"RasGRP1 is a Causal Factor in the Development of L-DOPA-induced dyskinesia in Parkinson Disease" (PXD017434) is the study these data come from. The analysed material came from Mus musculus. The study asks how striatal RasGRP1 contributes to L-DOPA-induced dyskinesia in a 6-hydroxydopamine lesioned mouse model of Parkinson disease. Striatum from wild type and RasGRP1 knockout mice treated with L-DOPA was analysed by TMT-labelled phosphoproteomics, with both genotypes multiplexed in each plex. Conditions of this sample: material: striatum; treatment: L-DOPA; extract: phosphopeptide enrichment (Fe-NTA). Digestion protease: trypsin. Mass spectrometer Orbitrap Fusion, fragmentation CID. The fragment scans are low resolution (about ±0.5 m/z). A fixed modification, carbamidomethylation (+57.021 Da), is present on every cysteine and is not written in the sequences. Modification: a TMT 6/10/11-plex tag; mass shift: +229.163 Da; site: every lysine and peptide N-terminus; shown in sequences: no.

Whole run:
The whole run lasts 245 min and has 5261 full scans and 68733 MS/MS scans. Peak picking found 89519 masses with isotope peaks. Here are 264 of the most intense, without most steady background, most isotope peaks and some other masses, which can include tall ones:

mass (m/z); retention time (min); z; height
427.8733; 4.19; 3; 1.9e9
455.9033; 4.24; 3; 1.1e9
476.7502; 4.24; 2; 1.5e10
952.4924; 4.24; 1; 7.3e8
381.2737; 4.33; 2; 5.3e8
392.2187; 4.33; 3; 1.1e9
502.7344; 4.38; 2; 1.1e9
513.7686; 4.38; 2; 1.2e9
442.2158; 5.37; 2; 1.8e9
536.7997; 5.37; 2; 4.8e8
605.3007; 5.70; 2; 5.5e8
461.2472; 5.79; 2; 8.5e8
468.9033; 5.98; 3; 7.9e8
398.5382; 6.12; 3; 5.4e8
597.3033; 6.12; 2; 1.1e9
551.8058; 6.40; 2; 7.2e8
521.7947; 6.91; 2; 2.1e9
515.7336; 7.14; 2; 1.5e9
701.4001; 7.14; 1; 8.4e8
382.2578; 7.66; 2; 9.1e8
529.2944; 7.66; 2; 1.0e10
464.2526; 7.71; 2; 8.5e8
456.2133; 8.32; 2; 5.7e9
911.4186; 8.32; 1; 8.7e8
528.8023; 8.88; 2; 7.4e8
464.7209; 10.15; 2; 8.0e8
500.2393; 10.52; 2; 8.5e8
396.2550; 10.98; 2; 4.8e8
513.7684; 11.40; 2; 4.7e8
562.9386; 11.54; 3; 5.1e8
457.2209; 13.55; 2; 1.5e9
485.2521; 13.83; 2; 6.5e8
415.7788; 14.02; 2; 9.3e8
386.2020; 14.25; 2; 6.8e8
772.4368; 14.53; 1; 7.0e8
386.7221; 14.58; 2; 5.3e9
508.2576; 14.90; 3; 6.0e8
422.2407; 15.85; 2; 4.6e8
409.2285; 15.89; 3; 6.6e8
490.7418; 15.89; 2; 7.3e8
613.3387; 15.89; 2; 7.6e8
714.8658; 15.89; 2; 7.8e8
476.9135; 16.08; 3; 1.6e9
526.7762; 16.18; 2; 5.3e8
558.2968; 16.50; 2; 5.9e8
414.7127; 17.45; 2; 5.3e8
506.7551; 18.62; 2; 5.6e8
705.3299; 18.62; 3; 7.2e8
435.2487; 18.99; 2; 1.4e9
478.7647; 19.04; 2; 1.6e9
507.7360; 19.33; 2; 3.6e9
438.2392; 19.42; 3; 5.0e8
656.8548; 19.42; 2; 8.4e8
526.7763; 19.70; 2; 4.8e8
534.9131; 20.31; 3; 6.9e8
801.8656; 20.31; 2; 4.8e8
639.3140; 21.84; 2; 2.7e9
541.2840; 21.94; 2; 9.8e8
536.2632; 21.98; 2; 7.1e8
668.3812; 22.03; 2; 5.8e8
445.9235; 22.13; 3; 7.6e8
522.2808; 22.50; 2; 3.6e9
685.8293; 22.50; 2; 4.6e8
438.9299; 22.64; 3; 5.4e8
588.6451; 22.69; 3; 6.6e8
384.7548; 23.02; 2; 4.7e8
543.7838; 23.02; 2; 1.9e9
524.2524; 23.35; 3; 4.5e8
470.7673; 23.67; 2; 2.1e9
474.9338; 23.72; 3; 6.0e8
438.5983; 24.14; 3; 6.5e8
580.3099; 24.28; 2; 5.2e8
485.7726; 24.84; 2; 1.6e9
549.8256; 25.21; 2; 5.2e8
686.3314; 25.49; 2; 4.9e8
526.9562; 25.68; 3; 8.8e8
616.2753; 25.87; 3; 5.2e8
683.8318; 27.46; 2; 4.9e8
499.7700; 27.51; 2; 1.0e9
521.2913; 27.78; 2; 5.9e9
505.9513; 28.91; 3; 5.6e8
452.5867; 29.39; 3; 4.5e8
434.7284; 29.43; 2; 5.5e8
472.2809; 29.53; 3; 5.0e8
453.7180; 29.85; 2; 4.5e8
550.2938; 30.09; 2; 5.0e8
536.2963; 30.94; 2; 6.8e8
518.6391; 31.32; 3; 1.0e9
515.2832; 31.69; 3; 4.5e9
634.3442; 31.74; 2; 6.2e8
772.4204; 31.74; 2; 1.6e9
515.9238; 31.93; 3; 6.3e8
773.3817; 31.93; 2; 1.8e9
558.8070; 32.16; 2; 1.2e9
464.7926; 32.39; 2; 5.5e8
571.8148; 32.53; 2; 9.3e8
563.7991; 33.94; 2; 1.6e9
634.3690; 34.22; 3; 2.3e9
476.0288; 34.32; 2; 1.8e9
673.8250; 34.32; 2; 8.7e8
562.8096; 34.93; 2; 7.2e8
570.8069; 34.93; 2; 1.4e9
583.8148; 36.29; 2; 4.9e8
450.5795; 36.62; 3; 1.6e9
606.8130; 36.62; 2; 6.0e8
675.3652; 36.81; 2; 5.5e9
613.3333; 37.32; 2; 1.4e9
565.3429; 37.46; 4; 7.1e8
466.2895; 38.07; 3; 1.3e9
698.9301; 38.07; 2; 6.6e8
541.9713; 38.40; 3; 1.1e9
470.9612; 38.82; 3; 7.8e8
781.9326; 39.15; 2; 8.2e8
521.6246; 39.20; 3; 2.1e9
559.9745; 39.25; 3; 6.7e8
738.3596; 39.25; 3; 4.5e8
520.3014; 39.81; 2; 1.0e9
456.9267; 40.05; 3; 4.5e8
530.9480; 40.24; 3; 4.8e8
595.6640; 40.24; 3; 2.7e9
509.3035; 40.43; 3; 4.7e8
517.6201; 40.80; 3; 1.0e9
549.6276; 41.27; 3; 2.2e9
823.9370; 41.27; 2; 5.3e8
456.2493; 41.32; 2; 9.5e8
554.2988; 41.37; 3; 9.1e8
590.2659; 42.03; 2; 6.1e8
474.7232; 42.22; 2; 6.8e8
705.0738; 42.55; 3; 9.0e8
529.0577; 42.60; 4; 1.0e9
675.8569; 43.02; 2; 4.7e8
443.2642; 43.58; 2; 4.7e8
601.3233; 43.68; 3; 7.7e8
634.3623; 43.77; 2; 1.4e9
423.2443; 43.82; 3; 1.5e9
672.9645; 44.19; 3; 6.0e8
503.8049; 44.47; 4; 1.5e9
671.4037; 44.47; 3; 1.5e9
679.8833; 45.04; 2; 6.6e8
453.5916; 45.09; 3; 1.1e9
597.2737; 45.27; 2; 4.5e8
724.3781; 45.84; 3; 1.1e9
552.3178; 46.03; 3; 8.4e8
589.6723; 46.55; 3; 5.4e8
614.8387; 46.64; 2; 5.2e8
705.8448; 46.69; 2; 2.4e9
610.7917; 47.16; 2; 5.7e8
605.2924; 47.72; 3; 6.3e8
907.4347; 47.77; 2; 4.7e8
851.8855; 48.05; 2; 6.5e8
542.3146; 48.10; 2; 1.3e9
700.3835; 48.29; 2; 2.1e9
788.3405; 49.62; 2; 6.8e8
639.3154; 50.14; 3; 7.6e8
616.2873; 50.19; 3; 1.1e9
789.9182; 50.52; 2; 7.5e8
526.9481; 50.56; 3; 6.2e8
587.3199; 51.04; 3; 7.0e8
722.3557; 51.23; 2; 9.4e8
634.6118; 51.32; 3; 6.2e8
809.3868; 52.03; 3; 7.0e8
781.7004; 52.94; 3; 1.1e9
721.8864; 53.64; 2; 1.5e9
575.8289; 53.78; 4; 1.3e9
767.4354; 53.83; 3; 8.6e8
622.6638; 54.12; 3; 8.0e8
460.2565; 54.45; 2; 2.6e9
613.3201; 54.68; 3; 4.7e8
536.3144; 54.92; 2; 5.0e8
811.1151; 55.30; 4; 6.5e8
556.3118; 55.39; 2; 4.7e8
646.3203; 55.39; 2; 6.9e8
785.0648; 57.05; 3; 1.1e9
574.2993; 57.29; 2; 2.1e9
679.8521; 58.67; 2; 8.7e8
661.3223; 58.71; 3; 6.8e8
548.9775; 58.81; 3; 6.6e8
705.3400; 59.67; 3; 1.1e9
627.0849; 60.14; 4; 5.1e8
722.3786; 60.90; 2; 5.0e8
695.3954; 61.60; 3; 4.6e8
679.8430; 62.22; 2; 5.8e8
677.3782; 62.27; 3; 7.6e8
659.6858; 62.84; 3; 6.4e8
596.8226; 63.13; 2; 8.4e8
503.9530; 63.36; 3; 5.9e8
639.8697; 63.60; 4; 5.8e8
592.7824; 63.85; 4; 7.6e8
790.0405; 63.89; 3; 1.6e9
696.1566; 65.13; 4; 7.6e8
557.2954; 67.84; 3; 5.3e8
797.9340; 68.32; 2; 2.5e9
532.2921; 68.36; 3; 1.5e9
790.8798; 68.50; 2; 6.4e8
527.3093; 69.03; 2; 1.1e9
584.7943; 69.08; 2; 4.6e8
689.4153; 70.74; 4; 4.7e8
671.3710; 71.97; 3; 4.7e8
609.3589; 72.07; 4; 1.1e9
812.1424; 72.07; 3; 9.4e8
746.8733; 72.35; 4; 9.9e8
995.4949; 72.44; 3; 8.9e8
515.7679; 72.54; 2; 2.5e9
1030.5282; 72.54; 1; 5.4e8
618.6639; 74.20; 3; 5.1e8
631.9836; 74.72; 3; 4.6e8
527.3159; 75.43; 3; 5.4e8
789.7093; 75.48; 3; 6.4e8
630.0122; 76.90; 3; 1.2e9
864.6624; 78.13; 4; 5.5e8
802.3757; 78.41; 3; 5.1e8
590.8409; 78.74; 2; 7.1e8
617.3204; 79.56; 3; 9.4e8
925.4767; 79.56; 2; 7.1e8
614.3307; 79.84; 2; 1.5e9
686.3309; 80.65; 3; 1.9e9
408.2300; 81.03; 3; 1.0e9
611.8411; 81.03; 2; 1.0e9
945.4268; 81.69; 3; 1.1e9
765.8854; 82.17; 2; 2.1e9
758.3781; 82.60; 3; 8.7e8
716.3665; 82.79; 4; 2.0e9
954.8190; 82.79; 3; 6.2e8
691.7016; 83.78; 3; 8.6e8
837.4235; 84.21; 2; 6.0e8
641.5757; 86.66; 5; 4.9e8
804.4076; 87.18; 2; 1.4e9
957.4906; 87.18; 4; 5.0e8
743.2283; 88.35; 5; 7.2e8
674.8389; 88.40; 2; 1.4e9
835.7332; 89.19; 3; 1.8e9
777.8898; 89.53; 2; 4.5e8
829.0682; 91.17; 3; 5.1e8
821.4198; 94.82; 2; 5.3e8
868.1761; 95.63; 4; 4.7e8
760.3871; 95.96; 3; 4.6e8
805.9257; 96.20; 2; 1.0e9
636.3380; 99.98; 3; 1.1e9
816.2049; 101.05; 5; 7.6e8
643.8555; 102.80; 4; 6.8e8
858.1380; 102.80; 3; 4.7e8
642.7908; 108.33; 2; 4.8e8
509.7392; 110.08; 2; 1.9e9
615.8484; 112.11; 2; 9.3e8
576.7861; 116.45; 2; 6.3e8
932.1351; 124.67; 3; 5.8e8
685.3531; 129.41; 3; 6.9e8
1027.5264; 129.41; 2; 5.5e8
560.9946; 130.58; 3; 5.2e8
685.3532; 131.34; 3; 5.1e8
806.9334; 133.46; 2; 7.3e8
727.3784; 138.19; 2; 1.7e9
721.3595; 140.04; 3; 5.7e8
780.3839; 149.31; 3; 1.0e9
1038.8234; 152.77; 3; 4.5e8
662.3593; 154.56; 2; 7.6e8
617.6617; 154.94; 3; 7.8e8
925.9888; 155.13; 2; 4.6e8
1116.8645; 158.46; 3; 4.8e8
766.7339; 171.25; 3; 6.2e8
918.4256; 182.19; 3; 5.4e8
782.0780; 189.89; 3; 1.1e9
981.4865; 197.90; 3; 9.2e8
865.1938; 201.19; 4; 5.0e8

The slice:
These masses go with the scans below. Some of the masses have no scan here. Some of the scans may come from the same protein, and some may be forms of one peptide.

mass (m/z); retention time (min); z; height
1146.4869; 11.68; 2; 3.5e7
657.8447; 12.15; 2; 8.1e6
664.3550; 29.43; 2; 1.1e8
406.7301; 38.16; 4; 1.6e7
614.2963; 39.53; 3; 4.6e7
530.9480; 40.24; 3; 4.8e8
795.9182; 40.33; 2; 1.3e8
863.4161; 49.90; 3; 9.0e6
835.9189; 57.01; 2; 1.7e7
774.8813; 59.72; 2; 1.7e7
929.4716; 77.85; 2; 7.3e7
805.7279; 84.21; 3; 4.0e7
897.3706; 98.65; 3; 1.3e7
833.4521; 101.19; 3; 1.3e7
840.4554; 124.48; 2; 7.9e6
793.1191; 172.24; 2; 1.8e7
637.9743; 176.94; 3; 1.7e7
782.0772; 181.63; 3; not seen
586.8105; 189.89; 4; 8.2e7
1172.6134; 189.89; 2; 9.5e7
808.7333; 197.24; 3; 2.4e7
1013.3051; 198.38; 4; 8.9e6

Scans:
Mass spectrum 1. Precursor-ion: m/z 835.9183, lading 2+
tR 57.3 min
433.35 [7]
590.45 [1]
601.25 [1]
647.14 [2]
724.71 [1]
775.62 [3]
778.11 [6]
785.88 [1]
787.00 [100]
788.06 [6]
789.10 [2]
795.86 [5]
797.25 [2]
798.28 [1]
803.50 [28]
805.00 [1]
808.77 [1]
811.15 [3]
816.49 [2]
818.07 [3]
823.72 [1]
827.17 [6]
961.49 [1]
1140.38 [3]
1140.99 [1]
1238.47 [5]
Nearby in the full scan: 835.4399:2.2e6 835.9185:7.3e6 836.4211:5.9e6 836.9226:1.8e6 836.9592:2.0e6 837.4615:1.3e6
Assigned peaks: 433.35 y2, 1238.47 b8, 827.17 precursor-18(2+)
Sequence: QY[Phospho]SQHGLDGK
How sure: tentative
Runners-up: QYS[Phospho]QHGLDGK (tentative)
These differ only in where the modification sits.

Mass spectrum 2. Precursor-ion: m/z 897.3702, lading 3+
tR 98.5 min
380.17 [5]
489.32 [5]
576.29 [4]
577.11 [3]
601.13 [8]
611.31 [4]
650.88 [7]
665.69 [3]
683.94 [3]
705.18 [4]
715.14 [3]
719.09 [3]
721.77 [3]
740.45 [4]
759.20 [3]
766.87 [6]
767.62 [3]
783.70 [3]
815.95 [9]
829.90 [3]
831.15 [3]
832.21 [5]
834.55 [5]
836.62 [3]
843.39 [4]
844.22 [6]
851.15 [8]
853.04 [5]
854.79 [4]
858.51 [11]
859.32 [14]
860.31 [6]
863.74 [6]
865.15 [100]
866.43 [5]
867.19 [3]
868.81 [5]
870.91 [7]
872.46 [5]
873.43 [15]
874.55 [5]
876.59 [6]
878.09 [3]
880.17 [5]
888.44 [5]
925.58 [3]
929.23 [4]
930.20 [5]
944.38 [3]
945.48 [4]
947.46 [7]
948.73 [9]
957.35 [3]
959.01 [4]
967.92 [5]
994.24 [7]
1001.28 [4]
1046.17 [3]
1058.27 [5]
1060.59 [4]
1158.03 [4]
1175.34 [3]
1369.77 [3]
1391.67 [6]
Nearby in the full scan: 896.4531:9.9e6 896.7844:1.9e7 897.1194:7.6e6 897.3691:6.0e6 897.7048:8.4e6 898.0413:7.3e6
Assigned peaks: 489.32 y4, 576.29 y5, 947.46 y8, 1060.59 y9, 1391.67 y12, 888.44 b5, 815.95 b11(2+), 872.46 b12(2+), 853.04 y15-98(2+), 601.13 b8-98(2+), 766.87 b11-98(2+), 880.17 b13-98(2+), 944.38 b14-98(2+), 865.15 precursor-98(3+)
Sequence: EREDES[Phospho]EDESDILEESPCGR
How sure: fairly confident

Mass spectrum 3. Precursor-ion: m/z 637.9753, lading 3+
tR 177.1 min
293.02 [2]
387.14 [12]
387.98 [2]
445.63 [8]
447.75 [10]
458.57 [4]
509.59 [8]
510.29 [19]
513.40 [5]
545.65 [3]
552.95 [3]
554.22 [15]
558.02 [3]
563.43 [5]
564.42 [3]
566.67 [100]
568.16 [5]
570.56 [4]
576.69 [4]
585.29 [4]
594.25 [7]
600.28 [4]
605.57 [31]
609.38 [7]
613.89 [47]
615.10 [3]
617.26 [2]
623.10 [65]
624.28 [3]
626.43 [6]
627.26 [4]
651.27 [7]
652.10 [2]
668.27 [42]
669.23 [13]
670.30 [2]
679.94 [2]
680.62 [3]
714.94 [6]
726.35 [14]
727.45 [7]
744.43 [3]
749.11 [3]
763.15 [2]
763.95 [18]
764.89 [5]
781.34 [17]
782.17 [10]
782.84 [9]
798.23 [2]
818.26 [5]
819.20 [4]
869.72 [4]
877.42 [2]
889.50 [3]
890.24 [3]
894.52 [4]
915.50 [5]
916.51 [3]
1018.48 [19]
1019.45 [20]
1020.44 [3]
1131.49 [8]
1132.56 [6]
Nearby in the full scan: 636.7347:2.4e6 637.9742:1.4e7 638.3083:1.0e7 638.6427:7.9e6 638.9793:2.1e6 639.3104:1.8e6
Assigned peaks: none
Sequence: not identified

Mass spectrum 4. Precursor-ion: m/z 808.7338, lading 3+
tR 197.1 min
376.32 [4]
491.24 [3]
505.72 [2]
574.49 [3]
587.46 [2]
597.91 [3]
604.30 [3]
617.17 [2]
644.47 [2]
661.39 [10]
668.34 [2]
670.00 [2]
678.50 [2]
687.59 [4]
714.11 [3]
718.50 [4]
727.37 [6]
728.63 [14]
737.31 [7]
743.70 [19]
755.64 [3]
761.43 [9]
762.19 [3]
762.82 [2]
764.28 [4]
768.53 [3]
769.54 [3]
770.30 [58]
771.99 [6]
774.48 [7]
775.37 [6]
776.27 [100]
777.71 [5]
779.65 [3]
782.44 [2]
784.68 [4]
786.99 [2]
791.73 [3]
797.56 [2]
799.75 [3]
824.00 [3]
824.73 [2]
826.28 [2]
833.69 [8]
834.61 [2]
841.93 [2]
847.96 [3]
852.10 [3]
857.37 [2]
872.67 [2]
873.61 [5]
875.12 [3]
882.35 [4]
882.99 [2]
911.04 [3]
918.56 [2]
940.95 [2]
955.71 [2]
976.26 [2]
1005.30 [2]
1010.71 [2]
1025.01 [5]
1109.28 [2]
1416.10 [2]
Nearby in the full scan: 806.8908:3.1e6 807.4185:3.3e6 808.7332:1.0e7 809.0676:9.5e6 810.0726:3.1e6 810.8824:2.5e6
Assigned peaks: 376.32 y1, 491.24 y2, 661.39 y4, 774.48 y5, 882.35 b13(2+), 911.04 b14(2+), 1025.01 b16(2+), 678.50 y10-98(2+), 833.69 b13-98(2+), 976.26 b16-98(2+), 776.27 precursor-98(3+)
Sequence: SLS[Phospho]TSGES[Phospho]LYHVLGLDK
How sure: doubtful
Runners-up: SLSTS[Phospho]GES[Phospho]LYHVLGLDK (doubtful); SLST[Phospho]SGES[Phospho]LYHVLGLDK (doubtful); SLS[Phospho]T[Phospho]SGESLYHVLGLDK (doubtful)
These differ only in where the modification sits.

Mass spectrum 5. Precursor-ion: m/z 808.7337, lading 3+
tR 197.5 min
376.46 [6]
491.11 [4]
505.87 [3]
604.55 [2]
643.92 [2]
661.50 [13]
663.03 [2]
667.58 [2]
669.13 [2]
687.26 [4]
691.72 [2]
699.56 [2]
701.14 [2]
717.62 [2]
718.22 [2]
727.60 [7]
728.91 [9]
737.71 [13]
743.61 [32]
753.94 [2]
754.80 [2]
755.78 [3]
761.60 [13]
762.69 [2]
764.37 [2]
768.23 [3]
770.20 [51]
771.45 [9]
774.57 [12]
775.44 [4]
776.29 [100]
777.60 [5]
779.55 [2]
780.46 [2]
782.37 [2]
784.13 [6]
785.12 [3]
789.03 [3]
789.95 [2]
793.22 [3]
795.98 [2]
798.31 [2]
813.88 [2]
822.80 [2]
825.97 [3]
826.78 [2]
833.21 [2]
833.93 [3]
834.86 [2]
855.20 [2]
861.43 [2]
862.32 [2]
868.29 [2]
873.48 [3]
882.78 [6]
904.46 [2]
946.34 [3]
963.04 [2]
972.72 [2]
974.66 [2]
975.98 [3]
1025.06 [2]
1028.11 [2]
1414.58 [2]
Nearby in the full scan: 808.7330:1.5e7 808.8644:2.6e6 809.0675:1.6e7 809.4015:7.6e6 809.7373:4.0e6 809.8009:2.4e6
Assigned peaks: 376.46 y1, 661.50 y4, 774.57 y5, 505.87 y7(2+), 825.97 b12(2+), 882.78 b13(2+), 975.98 b16-98(2+), 776.29 precursor-98(3+), 775.44 y5 iso1
Sequence: SLSTS[Phospho]GES[Phospho]LYHVLGLDK
How sure: doubtful
Runners-up: SLS[Phospho]TS[Phospho]GESLYHVLGLDK (doubtful); SLS[Phospho]TSGES[Phospho]LYHVLGLDK (doubtful); S[Phospho]LS[Phospho]TSGESLYHVLGLDK (doubtful)
These differ only in where the modification sits.

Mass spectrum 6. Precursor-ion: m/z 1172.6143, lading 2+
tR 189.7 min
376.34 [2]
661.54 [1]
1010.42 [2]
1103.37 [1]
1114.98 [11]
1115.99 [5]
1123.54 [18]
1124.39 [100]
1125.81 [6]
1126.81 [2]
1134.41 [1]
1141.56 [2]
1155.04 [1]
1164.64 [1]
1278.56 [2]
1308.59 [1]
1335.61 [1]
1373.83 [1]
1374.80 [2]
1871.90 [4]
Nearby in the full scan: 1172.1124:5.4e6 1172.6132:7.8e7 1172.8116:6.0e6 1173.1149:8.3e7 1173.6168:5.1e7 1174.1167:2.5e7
Assigned peaks: 376.34 y1, 661.54 y4, 1010.42 y7, 1123.54 precursor-98(2+)
Sequence: S[Phospho]LSTSGESLYHVLGLDK
How sure: doubtful
Runners-up: SLS[Phospho]TSGESLYHVLGLDK (doubtful); SLSTS[Phospho]GESLYHVLGLDK (doubtful); SLST[Phospho]SGESLYHVLGLDK (doubtful)
These differ only in where the modification sits.

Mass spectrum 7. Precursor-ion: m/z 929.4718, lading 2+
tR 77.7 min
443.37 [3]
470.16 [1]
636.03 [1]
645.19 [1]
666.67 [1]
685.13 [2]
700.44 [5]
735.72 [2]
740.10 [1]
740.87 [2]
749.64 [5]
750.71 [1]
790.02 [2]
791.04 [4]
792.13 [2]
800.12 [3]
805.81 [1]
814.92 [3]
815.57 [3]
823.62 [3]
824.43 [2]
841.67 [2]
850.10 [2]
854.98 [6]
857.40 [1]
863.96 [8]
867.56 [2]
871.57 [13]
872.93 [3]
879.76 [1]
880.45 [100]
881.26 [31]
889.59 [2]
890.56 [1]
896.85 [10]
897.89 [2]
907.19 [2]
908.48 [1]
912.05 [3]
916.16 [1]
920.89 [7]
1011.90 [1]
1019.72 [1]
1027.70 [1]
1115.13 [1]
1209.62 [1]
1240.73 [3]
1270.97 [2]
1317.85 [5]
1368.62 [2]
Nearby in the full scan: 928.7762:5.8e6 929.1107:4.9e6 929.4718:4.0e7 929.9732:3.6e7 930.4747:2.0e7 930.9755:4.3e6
Assigned peaks: 1317.85 y9, 1240.73 b7, 863.96 b11(2+), 443.37 b3-98, 814.92 b11-98(2+), 880.45 precursor-98(2+)
Sequence: SGS[Phospho]KENVQETQI
How sure: leaning
Runners-up: S[Phospho]GSKENVQETQI (doubtful)
These differ only in where the modification sits.

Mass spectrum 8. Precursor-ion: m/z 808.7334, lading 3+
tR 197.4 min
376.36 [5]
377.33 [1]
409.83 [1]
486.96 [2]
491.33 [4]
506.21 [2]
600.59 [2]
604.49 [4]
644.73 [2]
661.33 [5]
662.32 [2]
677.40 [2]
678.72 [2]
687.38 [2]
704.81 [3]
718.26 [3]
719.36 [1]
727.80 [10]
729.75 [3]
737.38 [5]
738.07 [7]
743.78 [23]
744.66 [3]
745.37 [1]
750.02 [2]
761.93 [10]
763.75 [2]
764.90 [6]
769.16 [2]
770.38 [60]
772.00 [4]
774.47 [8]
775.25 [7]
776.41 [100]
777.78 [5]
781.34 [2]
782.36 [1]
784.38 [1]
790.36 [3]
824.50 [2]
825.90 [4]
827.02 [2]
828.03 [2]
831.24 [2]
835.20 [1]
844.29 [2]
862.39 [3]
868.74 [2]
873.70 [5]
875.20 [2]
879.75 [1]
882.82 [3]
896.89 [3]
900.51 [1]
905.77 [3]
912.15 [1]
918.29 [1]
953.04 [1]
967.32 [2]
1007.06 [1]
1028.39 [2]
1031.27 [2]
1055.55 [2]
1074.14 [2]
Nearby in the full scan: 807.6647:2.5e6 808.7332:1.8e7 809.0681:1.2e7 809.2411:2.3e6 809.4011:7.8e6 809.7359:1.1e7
Assigned peaks: 376.36 y1, 491.33 y2, 604.49 y3, 661.33 y4, 774.47 y5, 825.90 b12(2+), 687.38 b5-98, 824.50 b6-18, 727.80 y10(2+) or b11-98(2+), 776.41 precursor-98(3+), 377.33 y1 iso1, 662.32 y4 iso1
Sequence: SLS[Phospho]TSGES[Phospho]LYHVLGLDK
How sure: doubtful
Runners-up: SLSTSGES[Phospho]LY[Phospho]HVLGLDK (doubtful); SLST[Phospho]SGES[Phospho]LYHVLGLDK (doubtful); SLS[Phospho]TS[Phospho]GESLYHVLGLDK (doubtful)
These differ only in where the modification sits.

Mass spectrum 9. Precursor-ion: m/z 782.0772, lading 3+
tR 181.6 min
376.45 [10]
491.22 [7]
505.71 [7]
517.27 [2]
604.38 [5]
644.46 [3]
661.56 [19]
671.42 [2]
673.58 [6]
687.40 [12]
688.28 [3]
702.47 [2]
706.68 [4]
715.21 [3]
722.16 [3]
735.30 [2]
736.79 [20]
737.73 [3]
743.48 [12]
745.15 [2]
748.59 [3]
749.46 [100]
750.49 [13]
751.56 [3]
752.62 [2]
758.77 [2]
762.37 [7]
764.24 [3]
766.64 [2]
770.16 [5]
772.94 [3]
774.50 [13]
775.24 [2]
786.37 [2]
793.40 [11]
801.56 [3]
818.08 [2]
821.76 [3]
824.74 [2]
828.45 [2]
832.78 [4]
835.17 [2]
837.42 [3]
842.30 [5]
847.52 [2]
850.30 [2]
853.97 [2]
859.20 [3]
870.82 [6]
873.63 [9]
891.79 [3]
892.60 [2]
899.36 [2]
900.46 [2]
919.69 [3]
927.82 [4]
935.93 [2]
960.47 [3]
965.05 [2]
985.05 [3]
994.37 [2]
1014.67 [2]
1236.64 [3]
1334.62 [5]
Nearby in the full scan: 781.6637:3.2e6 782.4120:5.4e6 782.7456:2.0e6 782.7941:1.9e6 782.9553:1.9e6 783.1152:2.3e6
Assigned peaks: 376.45 y1, 491.22 y2, 604.38 y3, 661.56 y4, 774.50 y5, 873.63 y6, 517.27 b3, 762.37 b6, 1334.62 b10, 985.05 b16(2+), 960.47 b8-98, 1236.64 b10-98, 793.40 b13-98(2+), 935.93 b16-98(2+), 687.40 b5-18 or b11-98(2+), 736.79 b11(2+) or b12-98(2+), 749.46 precursor-98(3+)
Sequence: SLSTSGES[Phospho]LYHVLGLDK
How sure: fairly confident

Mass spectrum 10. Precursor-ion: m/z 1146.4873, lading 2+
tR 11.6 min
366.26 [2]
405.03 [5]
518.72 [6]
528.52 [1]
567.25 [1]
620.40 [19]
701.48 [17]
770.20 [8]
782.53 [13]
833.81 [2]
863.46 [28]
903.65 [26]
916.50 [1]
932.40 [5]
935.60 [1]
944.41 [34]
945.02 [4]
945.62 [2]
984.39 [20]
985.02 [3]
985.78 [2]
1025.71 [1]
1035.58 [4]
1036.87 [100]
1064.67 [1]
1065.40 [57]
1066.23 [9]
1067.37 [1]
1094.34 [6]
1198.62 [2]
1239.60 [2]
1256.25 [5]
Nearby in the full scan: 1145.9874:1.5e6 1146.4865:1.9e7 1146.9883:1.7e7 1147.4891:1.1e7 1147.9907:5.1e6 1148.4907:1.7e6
Assigned peaks: none
Sequence: no peptide assigned

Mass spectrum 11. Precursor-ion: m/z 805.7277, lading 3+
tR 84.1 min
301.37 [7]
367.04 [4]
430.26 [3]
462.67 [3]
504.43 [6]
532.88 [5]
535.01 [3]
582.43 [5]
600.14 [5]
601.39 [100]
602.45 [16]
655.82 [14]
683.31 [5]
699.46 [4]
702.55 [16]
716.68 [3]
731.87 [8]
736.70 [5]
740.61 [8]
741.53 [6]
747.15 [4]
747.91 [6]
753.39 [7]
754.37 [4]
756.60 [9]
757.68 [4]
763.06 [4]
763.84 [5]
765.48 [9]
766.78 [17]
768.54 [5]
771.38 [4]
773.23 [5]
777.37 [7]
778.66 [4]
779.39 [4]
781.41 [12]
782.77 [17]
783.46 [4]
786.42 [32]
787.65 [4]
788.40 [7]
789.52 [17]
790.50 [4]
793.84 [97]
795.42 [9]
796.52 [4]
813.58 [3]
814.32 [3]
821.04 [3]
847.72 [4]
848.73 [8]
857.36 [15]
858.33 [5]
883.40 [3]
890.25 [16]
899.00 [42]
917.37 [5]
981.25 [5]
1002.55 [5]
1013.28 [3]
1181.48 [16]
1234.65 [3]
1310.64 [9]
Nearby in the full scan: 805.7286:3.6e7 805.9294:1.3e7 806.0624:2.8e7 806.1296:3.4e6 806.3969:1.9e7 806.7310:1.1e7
Assigned peaks: 504.43 y2, 601.39 y3, 702.55 y4, 789.52 y5, 1234.65 y9, 430.26 b2, 1181.48 b9, 1310.64 b10, 655.82 b10(2+), 699.46 b11(2+), 857.36 b14(2+), 899.00 b15-18(2+), 795.42 a5, 602.45 y3 iso1, 790.50 y5 iso1
Sequence: AES[Phospho]PETSAVESTQSTPQK
How sure: leaning
Runners-up: AESPETS[Phospho]AVESTQSTPQK (doubtful); AESPET[Phospho]SAVESTQSTPQK (doubtful)
These differ only in where the modification sits.

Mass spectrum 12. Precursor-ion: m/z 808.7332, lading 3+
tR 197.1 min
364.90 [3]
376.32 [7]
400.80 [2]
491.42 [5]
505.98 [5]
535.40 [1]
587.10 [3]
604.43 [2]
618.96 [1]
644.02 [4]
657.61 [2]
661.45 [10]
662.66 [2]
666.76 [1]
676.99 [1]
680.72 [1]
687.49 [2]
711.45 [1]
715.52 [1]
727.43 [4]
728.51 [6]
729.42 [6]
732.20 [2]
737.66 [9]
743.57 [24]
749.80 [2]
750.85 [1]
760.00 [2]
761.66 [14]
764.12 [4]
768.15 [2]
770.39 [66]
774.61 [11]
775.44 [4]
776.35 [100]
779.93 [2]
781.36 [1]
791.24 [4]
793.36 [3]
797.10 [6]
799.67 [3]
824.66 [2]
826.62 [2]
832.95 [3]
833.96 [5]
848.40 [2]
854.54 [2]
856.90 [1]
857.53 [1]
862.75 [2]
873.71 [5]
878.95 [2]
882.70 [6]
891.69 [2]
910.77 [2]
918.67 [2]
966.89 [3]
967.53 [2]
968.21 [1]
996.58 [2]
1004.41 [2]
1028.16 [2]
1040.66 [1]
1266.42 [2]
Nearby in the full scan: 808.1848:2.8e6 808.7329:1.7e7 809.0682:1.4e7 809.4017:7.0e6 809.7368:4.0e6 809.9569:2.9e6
Assigned peaks: 376.32 y1, 491.42 y2, 661.45 y4, 774.61 y5, 873.71 y6, 505.98 y7(2+), 644.02 y9(2+), 687.49 y10(2+), 882.70 b13(2+), 727.43 b11-98(2+), 776.35 precursor-98(3+), 775.44 y5 iso1
Sequence: S[Phospho]LS[Phospho]TSGESLYHVLGLDK
How sure: doubtful
Runners-up: SLS[Phospho]TS[Phospho]GESLYHVLGLDK (doubtful); S[Phospho]LSTS[Phospho]GESLYHVLGLDK (doubtful); SLS[Phospho]T[Phospho]SGESLYHVLGLDK (doubtful)
These differ only in where the modification sits.

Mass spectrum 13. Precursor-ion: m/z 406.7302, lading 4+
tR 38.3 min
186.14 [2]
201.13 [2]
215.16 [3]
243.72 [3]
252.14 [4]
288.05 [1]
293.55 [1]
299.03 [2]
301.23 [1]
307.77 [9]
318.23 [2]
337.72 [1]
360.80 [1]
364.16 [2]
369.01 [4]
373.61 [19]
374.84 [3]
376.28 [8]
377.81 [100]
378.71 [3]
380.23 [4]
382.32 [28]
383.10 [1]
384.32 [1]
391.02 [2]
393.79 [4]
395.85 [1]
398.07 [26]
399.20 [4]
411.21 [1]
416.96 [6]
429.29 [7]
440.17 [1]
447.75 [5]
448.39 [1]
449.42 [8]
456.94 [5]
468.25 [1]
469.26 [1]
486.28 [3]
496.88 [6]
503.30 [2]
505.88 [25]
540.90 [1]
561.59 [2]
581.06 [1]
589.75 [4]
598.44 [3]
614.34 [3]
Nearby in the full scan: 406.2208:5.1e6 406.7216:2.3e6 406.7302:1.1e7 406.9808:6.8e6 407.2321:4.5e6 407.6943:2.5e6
Assigned peaks: 376.28 y1, 449.42 y5(2+), 505.88 y6(2+), 598.44 y8(2+), 429.29 b2, 486.28 b3, 614.34 b4, 307.77 b4(2+), 456.94 y6-98(2+), 382.32 precursor-98(4+)
Sequence: AQGQIRS[Phospho]PTK
How sure: fairly confident
Runners-up: AQGQIRSPT[Phospho]K (doubtful)
These differ only in where the modification sits.

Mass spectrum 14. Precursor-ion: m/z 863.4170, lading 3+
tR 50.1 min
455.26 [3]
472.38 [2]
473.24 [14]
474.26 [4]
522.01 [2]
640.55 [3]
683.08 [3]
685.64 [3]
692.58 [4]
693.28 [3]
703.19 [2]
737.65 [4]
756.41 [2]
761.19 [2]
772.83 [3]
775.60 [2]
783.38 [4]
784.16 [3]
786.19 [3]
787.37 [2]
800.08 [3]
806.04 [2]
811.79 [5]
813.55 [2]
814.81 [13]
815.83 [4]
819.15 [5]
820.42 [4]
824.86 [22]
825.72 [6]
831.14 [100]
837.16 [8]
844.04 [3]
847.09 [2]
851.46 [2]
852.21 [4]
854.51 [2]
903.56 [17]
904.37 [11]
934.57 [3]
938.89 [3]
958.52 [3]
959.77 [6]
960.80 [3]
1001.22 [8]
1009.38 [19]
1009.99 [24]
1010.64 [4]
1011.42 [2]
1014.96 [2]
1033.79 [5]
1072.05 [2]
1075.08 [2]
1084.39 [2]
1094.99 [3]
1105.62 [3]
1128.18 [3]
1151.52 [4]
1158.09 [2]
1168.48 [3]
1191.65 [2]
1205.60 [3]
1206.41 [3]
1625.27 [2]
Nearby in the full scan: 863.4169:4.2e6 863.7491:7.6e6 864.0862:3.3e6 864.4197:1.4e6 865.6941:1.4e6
Assigned peaks: 775.60 y8, 1205.60 y13, 903.56 y16(2+), 1009.99 y18(2+), 783.38 b5, 1014.96 b15(2+), 473.24 b3-98, 522.01 b6-98(2+), 831.14 precursor-98(3+), 474.26 b3-98 iso1, 1206.41 y13 iso1
Sequence: SSS[Phospho]PDKNEGSQSANTIGAGSR
How sure: leaning
Runners-up: SS[Phospho]SPDKNEGSQSANTIGAGSR (doubtful); S[Phospho]SSPDKNEGSQSANTIGAGSR (doubtful)
These differ only in where the modification sits.

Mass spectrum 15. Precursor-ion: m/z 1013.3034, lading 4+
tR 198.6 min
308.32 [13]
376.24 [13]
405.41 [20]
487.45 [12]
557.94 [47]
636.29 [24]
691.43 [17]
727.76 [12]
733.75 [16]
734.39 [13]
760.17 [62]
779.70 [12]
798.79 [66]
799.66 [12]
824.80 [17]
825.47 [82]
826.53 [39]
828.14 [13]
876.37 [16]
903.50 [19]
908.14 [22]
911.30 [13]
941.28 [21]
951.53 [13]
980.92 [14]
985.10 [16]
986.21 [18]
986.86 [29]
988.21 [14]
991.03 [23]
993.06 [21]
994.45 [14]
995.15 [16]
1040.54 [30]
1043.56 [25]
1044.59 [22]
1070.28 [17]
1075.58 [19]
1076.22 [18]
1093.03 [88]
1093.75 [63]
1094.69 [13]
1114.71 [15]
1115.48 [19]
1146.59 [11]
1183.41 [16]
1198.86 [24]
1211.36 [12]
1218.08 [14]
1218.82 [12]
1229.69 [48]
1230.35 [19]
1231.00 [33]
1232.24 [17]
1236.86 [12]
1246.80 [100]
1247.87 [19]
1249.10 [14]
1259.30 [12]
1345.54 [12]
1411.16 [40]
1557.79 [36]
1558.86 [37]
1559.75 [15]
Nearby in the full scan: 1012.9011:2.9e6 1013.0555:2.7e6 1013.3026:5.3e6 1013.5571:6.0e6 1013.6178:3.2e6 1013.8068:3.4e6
Assigned peaks: 376.24 y1, 691.43 y4, 1114.71 y9, 557.94 y9(2+), 760.17 y13(2+), 1093.03 y19(2+), 1246.80 y22(2+), 1411.16 y25(2+), 825.47 b6, 1229.69 b10, 1557.79 b13, 903.50 y7-17, 826.53 b6 iso1, 1558.86 b13 iso1
Sequence: VNPSVVPPPLPCAPPLPPPPPT[Phospho]PPPLPPASALSDK as its M+1 isotope
How sure: leaning
Runners-up: VN[Deamidated]PSVVPPPLPCAPPLPPPPPT[Phospho]PPPLPPASALSDK (doubtful)
A deamidated peptide is hard to tell from a heavier isotope of the unmodified one.

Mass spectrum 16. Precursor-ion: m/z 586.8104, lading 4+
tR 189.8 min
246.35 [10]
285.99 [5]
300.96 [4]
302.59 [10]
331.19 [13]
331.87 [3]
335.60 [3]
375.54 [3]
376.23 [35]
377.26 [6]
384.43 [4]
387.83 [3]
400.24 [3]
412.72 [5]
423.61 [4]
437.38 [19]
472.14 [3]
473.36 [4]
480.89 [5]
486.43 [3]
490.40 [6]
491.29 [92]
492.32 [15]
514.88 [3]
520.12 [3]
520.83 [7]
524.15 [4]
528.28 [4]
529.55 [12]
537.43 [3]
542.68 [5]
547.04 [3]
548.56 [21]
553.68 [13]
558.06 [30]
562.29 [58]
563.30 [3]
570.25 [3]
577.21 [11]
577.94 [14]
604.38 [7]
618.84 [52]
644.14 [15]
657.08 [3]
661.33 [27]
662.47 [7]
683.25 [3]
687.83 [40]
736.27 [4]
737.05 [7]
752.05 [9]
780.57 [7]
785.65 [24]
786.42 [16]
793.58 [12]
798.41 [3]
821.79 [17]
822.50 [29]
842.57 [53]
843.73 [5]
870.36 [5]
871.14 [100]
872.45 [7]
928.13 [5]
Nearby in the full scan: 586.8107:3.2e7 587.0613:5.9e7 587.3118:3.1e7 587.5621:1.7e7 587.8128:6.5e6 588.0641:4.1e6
Assigned peaks: 376.23 y1, 491.29 y2, 246.35 y2(2+), 604.38 y3, 302.59 y3(2+), 661.33 y4, 331.19 y4(2+), 644.14 y9(2+), 752.05 y11(2+), 780.57 y12(2+), 871.14 b14(2+), 473.36 y2-18, 480.89 b8-98(2+), 537.43 b9-98(2+), 618.84 b10-98(2+), 737.05 b12-98(2+), 793.58 b13-98(2+), 821.79 b14-98(2+), 437.38 y6(2+) or b7-98(2+), 687.83 y10(2+) or b11-98(2+), 842.57 b13(2+) or b6, 562.29 precursor-98(4+), 377.26 y1 iso1, 492.32 y2 iso1, 662.47 y4 iso1
Sequence: SLS[Phospho]TSGESLYHVLGLDK
How sure: tentative
Runners-up: S[Phospho]LSTSGESLYHVLGLDK (doubtful); SLST[Phospho]SGESLYHVLGLDK (doubtful); SLSTSGES[Phospho]LYHVLGLDK (doubtful)
These differ only in where the modification sits.

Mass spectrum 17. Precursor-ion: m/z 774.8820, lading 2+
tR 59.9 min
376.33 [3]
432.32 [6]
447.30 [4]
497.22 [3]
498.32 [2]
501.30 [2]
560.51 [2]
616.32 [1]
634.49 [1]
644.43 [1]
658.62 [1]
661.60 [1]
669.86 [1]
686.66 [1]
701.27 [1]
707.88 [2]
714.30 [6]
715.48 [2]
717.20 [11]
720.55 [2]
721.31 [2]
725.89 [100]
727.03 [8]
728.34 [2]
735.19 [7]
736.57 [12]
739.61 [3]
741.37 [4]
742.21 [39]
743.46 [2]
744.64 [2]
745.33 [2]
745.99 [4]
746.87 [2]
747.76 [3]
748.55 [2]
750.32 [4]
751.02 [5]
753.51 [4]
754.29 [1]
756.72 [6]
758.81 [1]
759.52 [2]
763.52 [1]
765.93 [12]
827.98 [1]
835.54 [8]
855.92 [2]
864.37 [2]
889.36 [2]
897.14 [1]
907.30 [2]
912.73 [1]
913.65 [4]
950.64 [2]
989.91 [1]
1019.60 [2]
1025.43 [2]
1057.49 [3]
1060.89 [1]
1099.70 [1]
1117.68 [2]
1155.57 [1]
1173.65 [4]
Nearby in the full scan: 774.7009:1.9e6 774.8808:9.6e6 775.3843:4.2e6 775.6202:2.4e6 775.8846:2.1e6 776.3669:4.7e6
Assigned peaks: 376.33 y1, 447.30 y2, 560.51 y3, 835.54 y6, 950.64 y7, 432.32 b2, 714.30 b4, 1173.65 b9, 1019.60 y8-98, 501.30 b3-98, 616.32 b4-98, 725.89 precursor-98(2+), 765.93 precursor-18(2+), 715.48 b4 iso1
Sequence: SDS[Phospho]DSSTLAK
How sure: leaning
Runners-up: S[Phospho]DSDSSTLAK (doubtful)
These differ only in where the modification sits.

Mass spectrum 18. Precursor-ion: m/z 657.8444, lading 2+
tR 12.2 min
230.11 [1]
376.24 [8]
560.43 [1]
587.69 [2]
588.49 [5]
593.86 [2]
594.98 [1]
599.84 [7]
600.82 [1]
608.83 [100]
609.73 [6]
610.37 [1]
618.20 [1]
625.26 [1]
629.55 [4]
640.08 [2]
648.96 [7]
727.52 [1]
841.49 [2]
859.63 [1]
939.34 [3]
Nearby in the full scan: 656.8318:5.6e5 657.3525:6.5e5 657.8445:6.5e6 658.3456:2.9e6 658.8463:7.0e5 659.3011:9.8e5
Assigned peaks: 376.24 y1, 588.49 y3, 939.34 b6, 629.55 b4-98, 841.49 b6-98, 608.83 precursor-98(2+), 648.96 precursor-18(2+)
Sequence: RSSS[Phospho]PDK
How sure: leaning
Runners-up: RS[Phospho]SSPDK (doubtful); RSS[Phospho]SPDK (doubtful)
These differ only in where the modification sits.

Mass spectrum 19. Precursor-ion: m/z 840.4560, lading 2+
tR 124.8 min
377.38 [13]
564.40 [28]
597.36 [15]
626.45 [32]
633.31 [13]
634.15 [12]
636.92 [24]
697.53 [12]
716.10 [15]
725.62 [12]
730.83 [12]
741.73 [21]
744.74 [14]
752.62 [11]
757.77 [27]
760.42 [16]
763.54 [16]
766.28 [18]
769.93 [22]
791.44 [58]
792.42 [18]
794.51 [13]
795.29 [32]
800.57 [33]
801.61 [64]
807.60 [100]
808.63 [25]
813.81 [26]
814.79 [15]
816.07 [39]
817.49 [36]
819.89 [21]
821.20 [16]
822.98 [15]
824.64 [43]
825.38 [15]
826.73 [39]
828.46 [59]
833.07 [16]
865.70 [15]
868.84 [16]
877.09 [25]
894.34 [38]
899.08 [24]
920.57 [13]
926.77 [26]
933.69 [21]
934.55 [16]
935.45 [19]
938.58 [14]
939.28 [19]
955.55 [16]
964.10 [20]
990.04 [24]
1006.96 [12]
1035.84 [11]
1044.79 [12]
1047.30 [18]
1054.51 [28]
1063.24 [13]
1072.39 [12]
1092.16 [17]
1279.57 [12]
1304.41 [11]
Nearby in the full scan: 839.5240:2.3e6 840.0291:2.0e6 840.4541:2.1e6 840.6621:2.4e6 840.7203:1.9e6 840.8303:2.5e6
Assigned peaks: 626.45 y3, 377.38 b1, 1054.51 b7
Sequence: FYSVNVDYSK
How sure: tentative

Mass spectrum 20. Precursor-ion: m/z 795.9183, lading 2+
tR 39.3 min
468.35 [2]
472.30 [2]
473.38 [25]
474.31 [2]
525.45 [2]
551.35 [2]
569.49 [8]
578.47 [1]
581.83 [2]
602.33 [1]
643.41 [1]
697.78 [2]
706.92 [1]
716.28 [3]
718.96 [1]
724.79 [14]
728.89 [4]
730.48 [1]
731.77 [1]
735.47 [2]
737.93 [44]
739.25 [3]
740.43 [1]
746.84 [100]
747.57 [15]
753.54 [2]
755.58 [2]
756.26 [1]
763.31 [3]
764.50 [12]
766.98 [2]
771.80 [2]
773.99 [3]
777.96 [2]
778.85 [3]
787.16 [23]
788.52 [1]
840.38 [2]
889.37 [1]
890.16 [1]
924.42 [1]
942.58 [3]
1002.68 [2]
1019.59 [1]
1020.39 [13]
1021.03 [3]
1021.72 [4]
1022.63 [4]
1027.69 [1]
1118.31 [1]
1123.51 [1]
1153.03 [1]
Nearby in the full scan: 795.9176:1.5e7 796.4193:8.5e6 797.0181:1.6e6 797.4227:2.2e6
Assigned peaks: 473.38 y2, 1022.63 y7, 569.49 b3, 1020.39 b8-98, 746.84 precursor-98(2+), 787.16 precursor-18(2+), 474.31 y2 iso1
Sequence: THTPSPTS[Phospho]PK
How sure: fairly confident
Runners-up: THTPSPT[Phospho]SPK (doubtful)
These differ only in where the modification sits.

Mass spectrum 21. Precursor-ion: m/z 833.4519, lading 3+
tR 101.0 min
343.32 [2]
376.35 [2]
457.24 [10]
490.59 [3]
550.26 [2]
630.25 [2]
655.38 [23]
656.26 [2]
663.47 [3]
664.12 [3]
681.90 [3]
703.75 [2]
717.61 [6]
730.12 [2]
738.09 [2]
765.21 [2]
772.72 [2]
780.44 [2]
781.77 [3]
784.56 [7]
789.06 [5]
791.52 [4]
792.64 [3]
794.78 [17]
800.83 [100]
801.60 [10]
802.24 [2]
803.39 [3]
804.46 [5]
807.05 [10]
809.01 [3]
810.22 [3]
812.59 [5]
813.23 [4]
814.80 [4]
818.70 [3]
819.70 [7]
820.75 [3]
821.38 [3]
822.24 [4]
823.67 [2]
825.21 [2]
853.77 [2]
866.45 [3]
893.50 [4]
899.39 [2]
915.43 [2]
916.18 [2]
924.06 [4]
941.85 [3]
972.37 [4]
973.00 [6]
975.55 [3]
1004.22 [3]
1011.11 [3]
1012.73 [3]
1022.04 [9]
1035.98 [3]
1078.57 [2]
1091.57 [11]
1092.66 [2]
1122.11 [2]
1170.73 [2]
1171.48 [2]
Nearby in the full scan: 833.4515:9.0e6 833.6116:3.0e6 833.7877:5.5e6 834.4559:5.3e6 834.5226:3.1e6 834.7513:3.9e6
Assigned peaks: 376.35 y1, 663.47 y4, 893.50 y6, 1091.57 y8, 1078.57 y18(2+), 343.32 b1, 457.24 b2, 803.39 b13(2+), 924.06 y16-98(2+), 655.38 b11-98(2+), 794.78 b13-18(2+) or b13-17(2+), 800.83 precursor-98(3+), 1092.66 y8 iso1
Sequence: LNPPPAPPARS[Phospho]PTTELSSK
How sure: confident

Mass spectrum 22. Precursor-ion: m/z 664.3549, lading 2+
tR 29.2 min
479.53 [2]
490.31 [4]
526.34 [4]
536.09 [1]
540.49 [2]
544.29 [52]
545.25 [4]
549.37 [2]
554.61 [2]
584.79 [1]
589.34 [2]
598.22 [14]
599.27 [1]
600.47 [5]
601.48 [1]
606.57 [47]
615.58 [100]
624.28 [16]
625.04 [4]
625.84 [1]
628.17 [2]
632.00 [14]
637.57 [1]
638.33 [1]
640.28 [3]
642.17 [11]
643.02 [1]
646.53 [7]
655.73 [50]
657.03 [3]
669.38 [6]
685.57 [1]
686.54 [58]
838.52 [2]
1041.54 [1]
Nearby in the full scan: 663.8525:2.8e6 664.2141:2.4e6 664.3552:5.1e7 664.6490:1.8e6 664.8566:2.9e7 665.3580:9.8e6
Assigned peaks: 490.31 y2, 686.54 y4, 642.17 b4, 598.22 b7(2+), 669.38 y4-17, 544.29 b4-98, 624.28 b4-18, 615.58 precursor-98(2+), 655.73 precursor-18(2+), 545.25 b4-98 iso1, 643.02 b4 iso1
Sequence: GSS[Phospho]TPVKN
How sure: doubtful
Runners-up: GSST[Phospho]PVKN (doubtful); GS[Phospho]STPVKN (doubtful)
These differ only in where the modification sits.

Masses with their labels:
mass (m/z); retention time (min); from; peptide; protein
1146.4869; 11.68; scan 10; unlabelled; -
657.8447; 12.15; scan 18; RSSS[Phospho]PDK (site uncertain); Clasp2
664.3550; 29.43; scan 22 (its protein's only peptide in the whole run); GSS[Phospho]TPVKN (site uncertain); Dctn6 (rests on one peptide)
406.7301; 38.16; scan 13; AQGQIRS[Phospho]PTK (site uncertain); Cap2
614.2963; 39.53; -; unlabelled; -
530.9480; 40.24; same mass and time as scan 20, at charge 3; THTPSPTS[Phospho]PK (site uncertain); Cap2
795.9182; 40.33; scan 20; THTPSPTS[Phospho]PK (site uncertain); Cap2
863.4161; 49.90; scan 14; SSS[Phospho]PDKNEGSQSANTIGAGSR (site uncertain); Clasp2
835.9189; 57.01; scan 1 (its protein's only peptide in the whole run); QY[Phospho]SQHGLDGK (site uncertain); Exoc7 (rests on one peptide)
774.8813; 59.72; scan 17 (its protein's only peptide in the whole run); SDS[Phospho]DSSTLAK (site uncertain); Wwc2 (rests on one peptide)
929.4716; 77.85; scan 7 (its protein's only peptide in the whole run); SGS[Phospho]KENVQETQI (site uncertain); Lrrc4b (rests on one peptide)
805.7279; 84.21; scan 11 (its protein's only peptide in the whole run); AES[Phospho]PETSAVESTQSTPQK (site uncertain); Pds5b (rests on one peptide)
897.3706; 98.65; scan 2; EREDES[Phospho]EDESDILEESPCGR; Nrbp2
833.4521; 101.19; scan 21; LNPPPAPPARS[Phospho]PTTELSSK; Wipf3
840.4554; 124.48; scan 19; FYSVNVDYSK (only a guess); Ndufa4, if the peptide is right
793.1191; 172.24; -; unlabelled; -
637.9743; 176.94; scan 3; unlabelled; -
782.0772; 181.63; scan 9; SLSTSGES[Phospho]LYHVLGLDK; Dnajc5
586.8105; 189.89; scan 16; SLS[Phospho]TSGESLYHVLGLDK (site uncertain); Dnajc5
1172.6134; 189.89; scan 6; S[Phospho]LSTSGESLYHVLGLDK (only a guess); Dnajc5, if the peptide is right
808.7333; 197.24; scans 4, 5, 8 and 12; SLS[Phospho]TSGES[Phospho]LYHVLGLDK (only a guess); Dnajc5, if the peptide is right
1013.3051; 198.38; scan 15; VNPSVVPPPLPCAPPLPPPPPT[Phospho]PPPLPPASALSDK as its M+1 isotope (uncertain); Wipf3

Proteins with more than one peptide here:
- Scans 13 and 20: 2 peptides of Adenylyl cyclase-associated protein 2 (Cap2, Q9CYT6). These scans cover residues 294-313 of its 476 residues.
- Scans 14 and 18: 2 peptides of CLIP associating protein 2 (Clasp2, Q08EB5). These scans cover residues 463-484 of its 1304 residues.
- Scans 15 and 21: 2 peptides of WAS/WASL-interacting protein family member 3 (Wipf3, P0C7L0). These scans cover residues 219-253 and 382-400 of its 485 residues.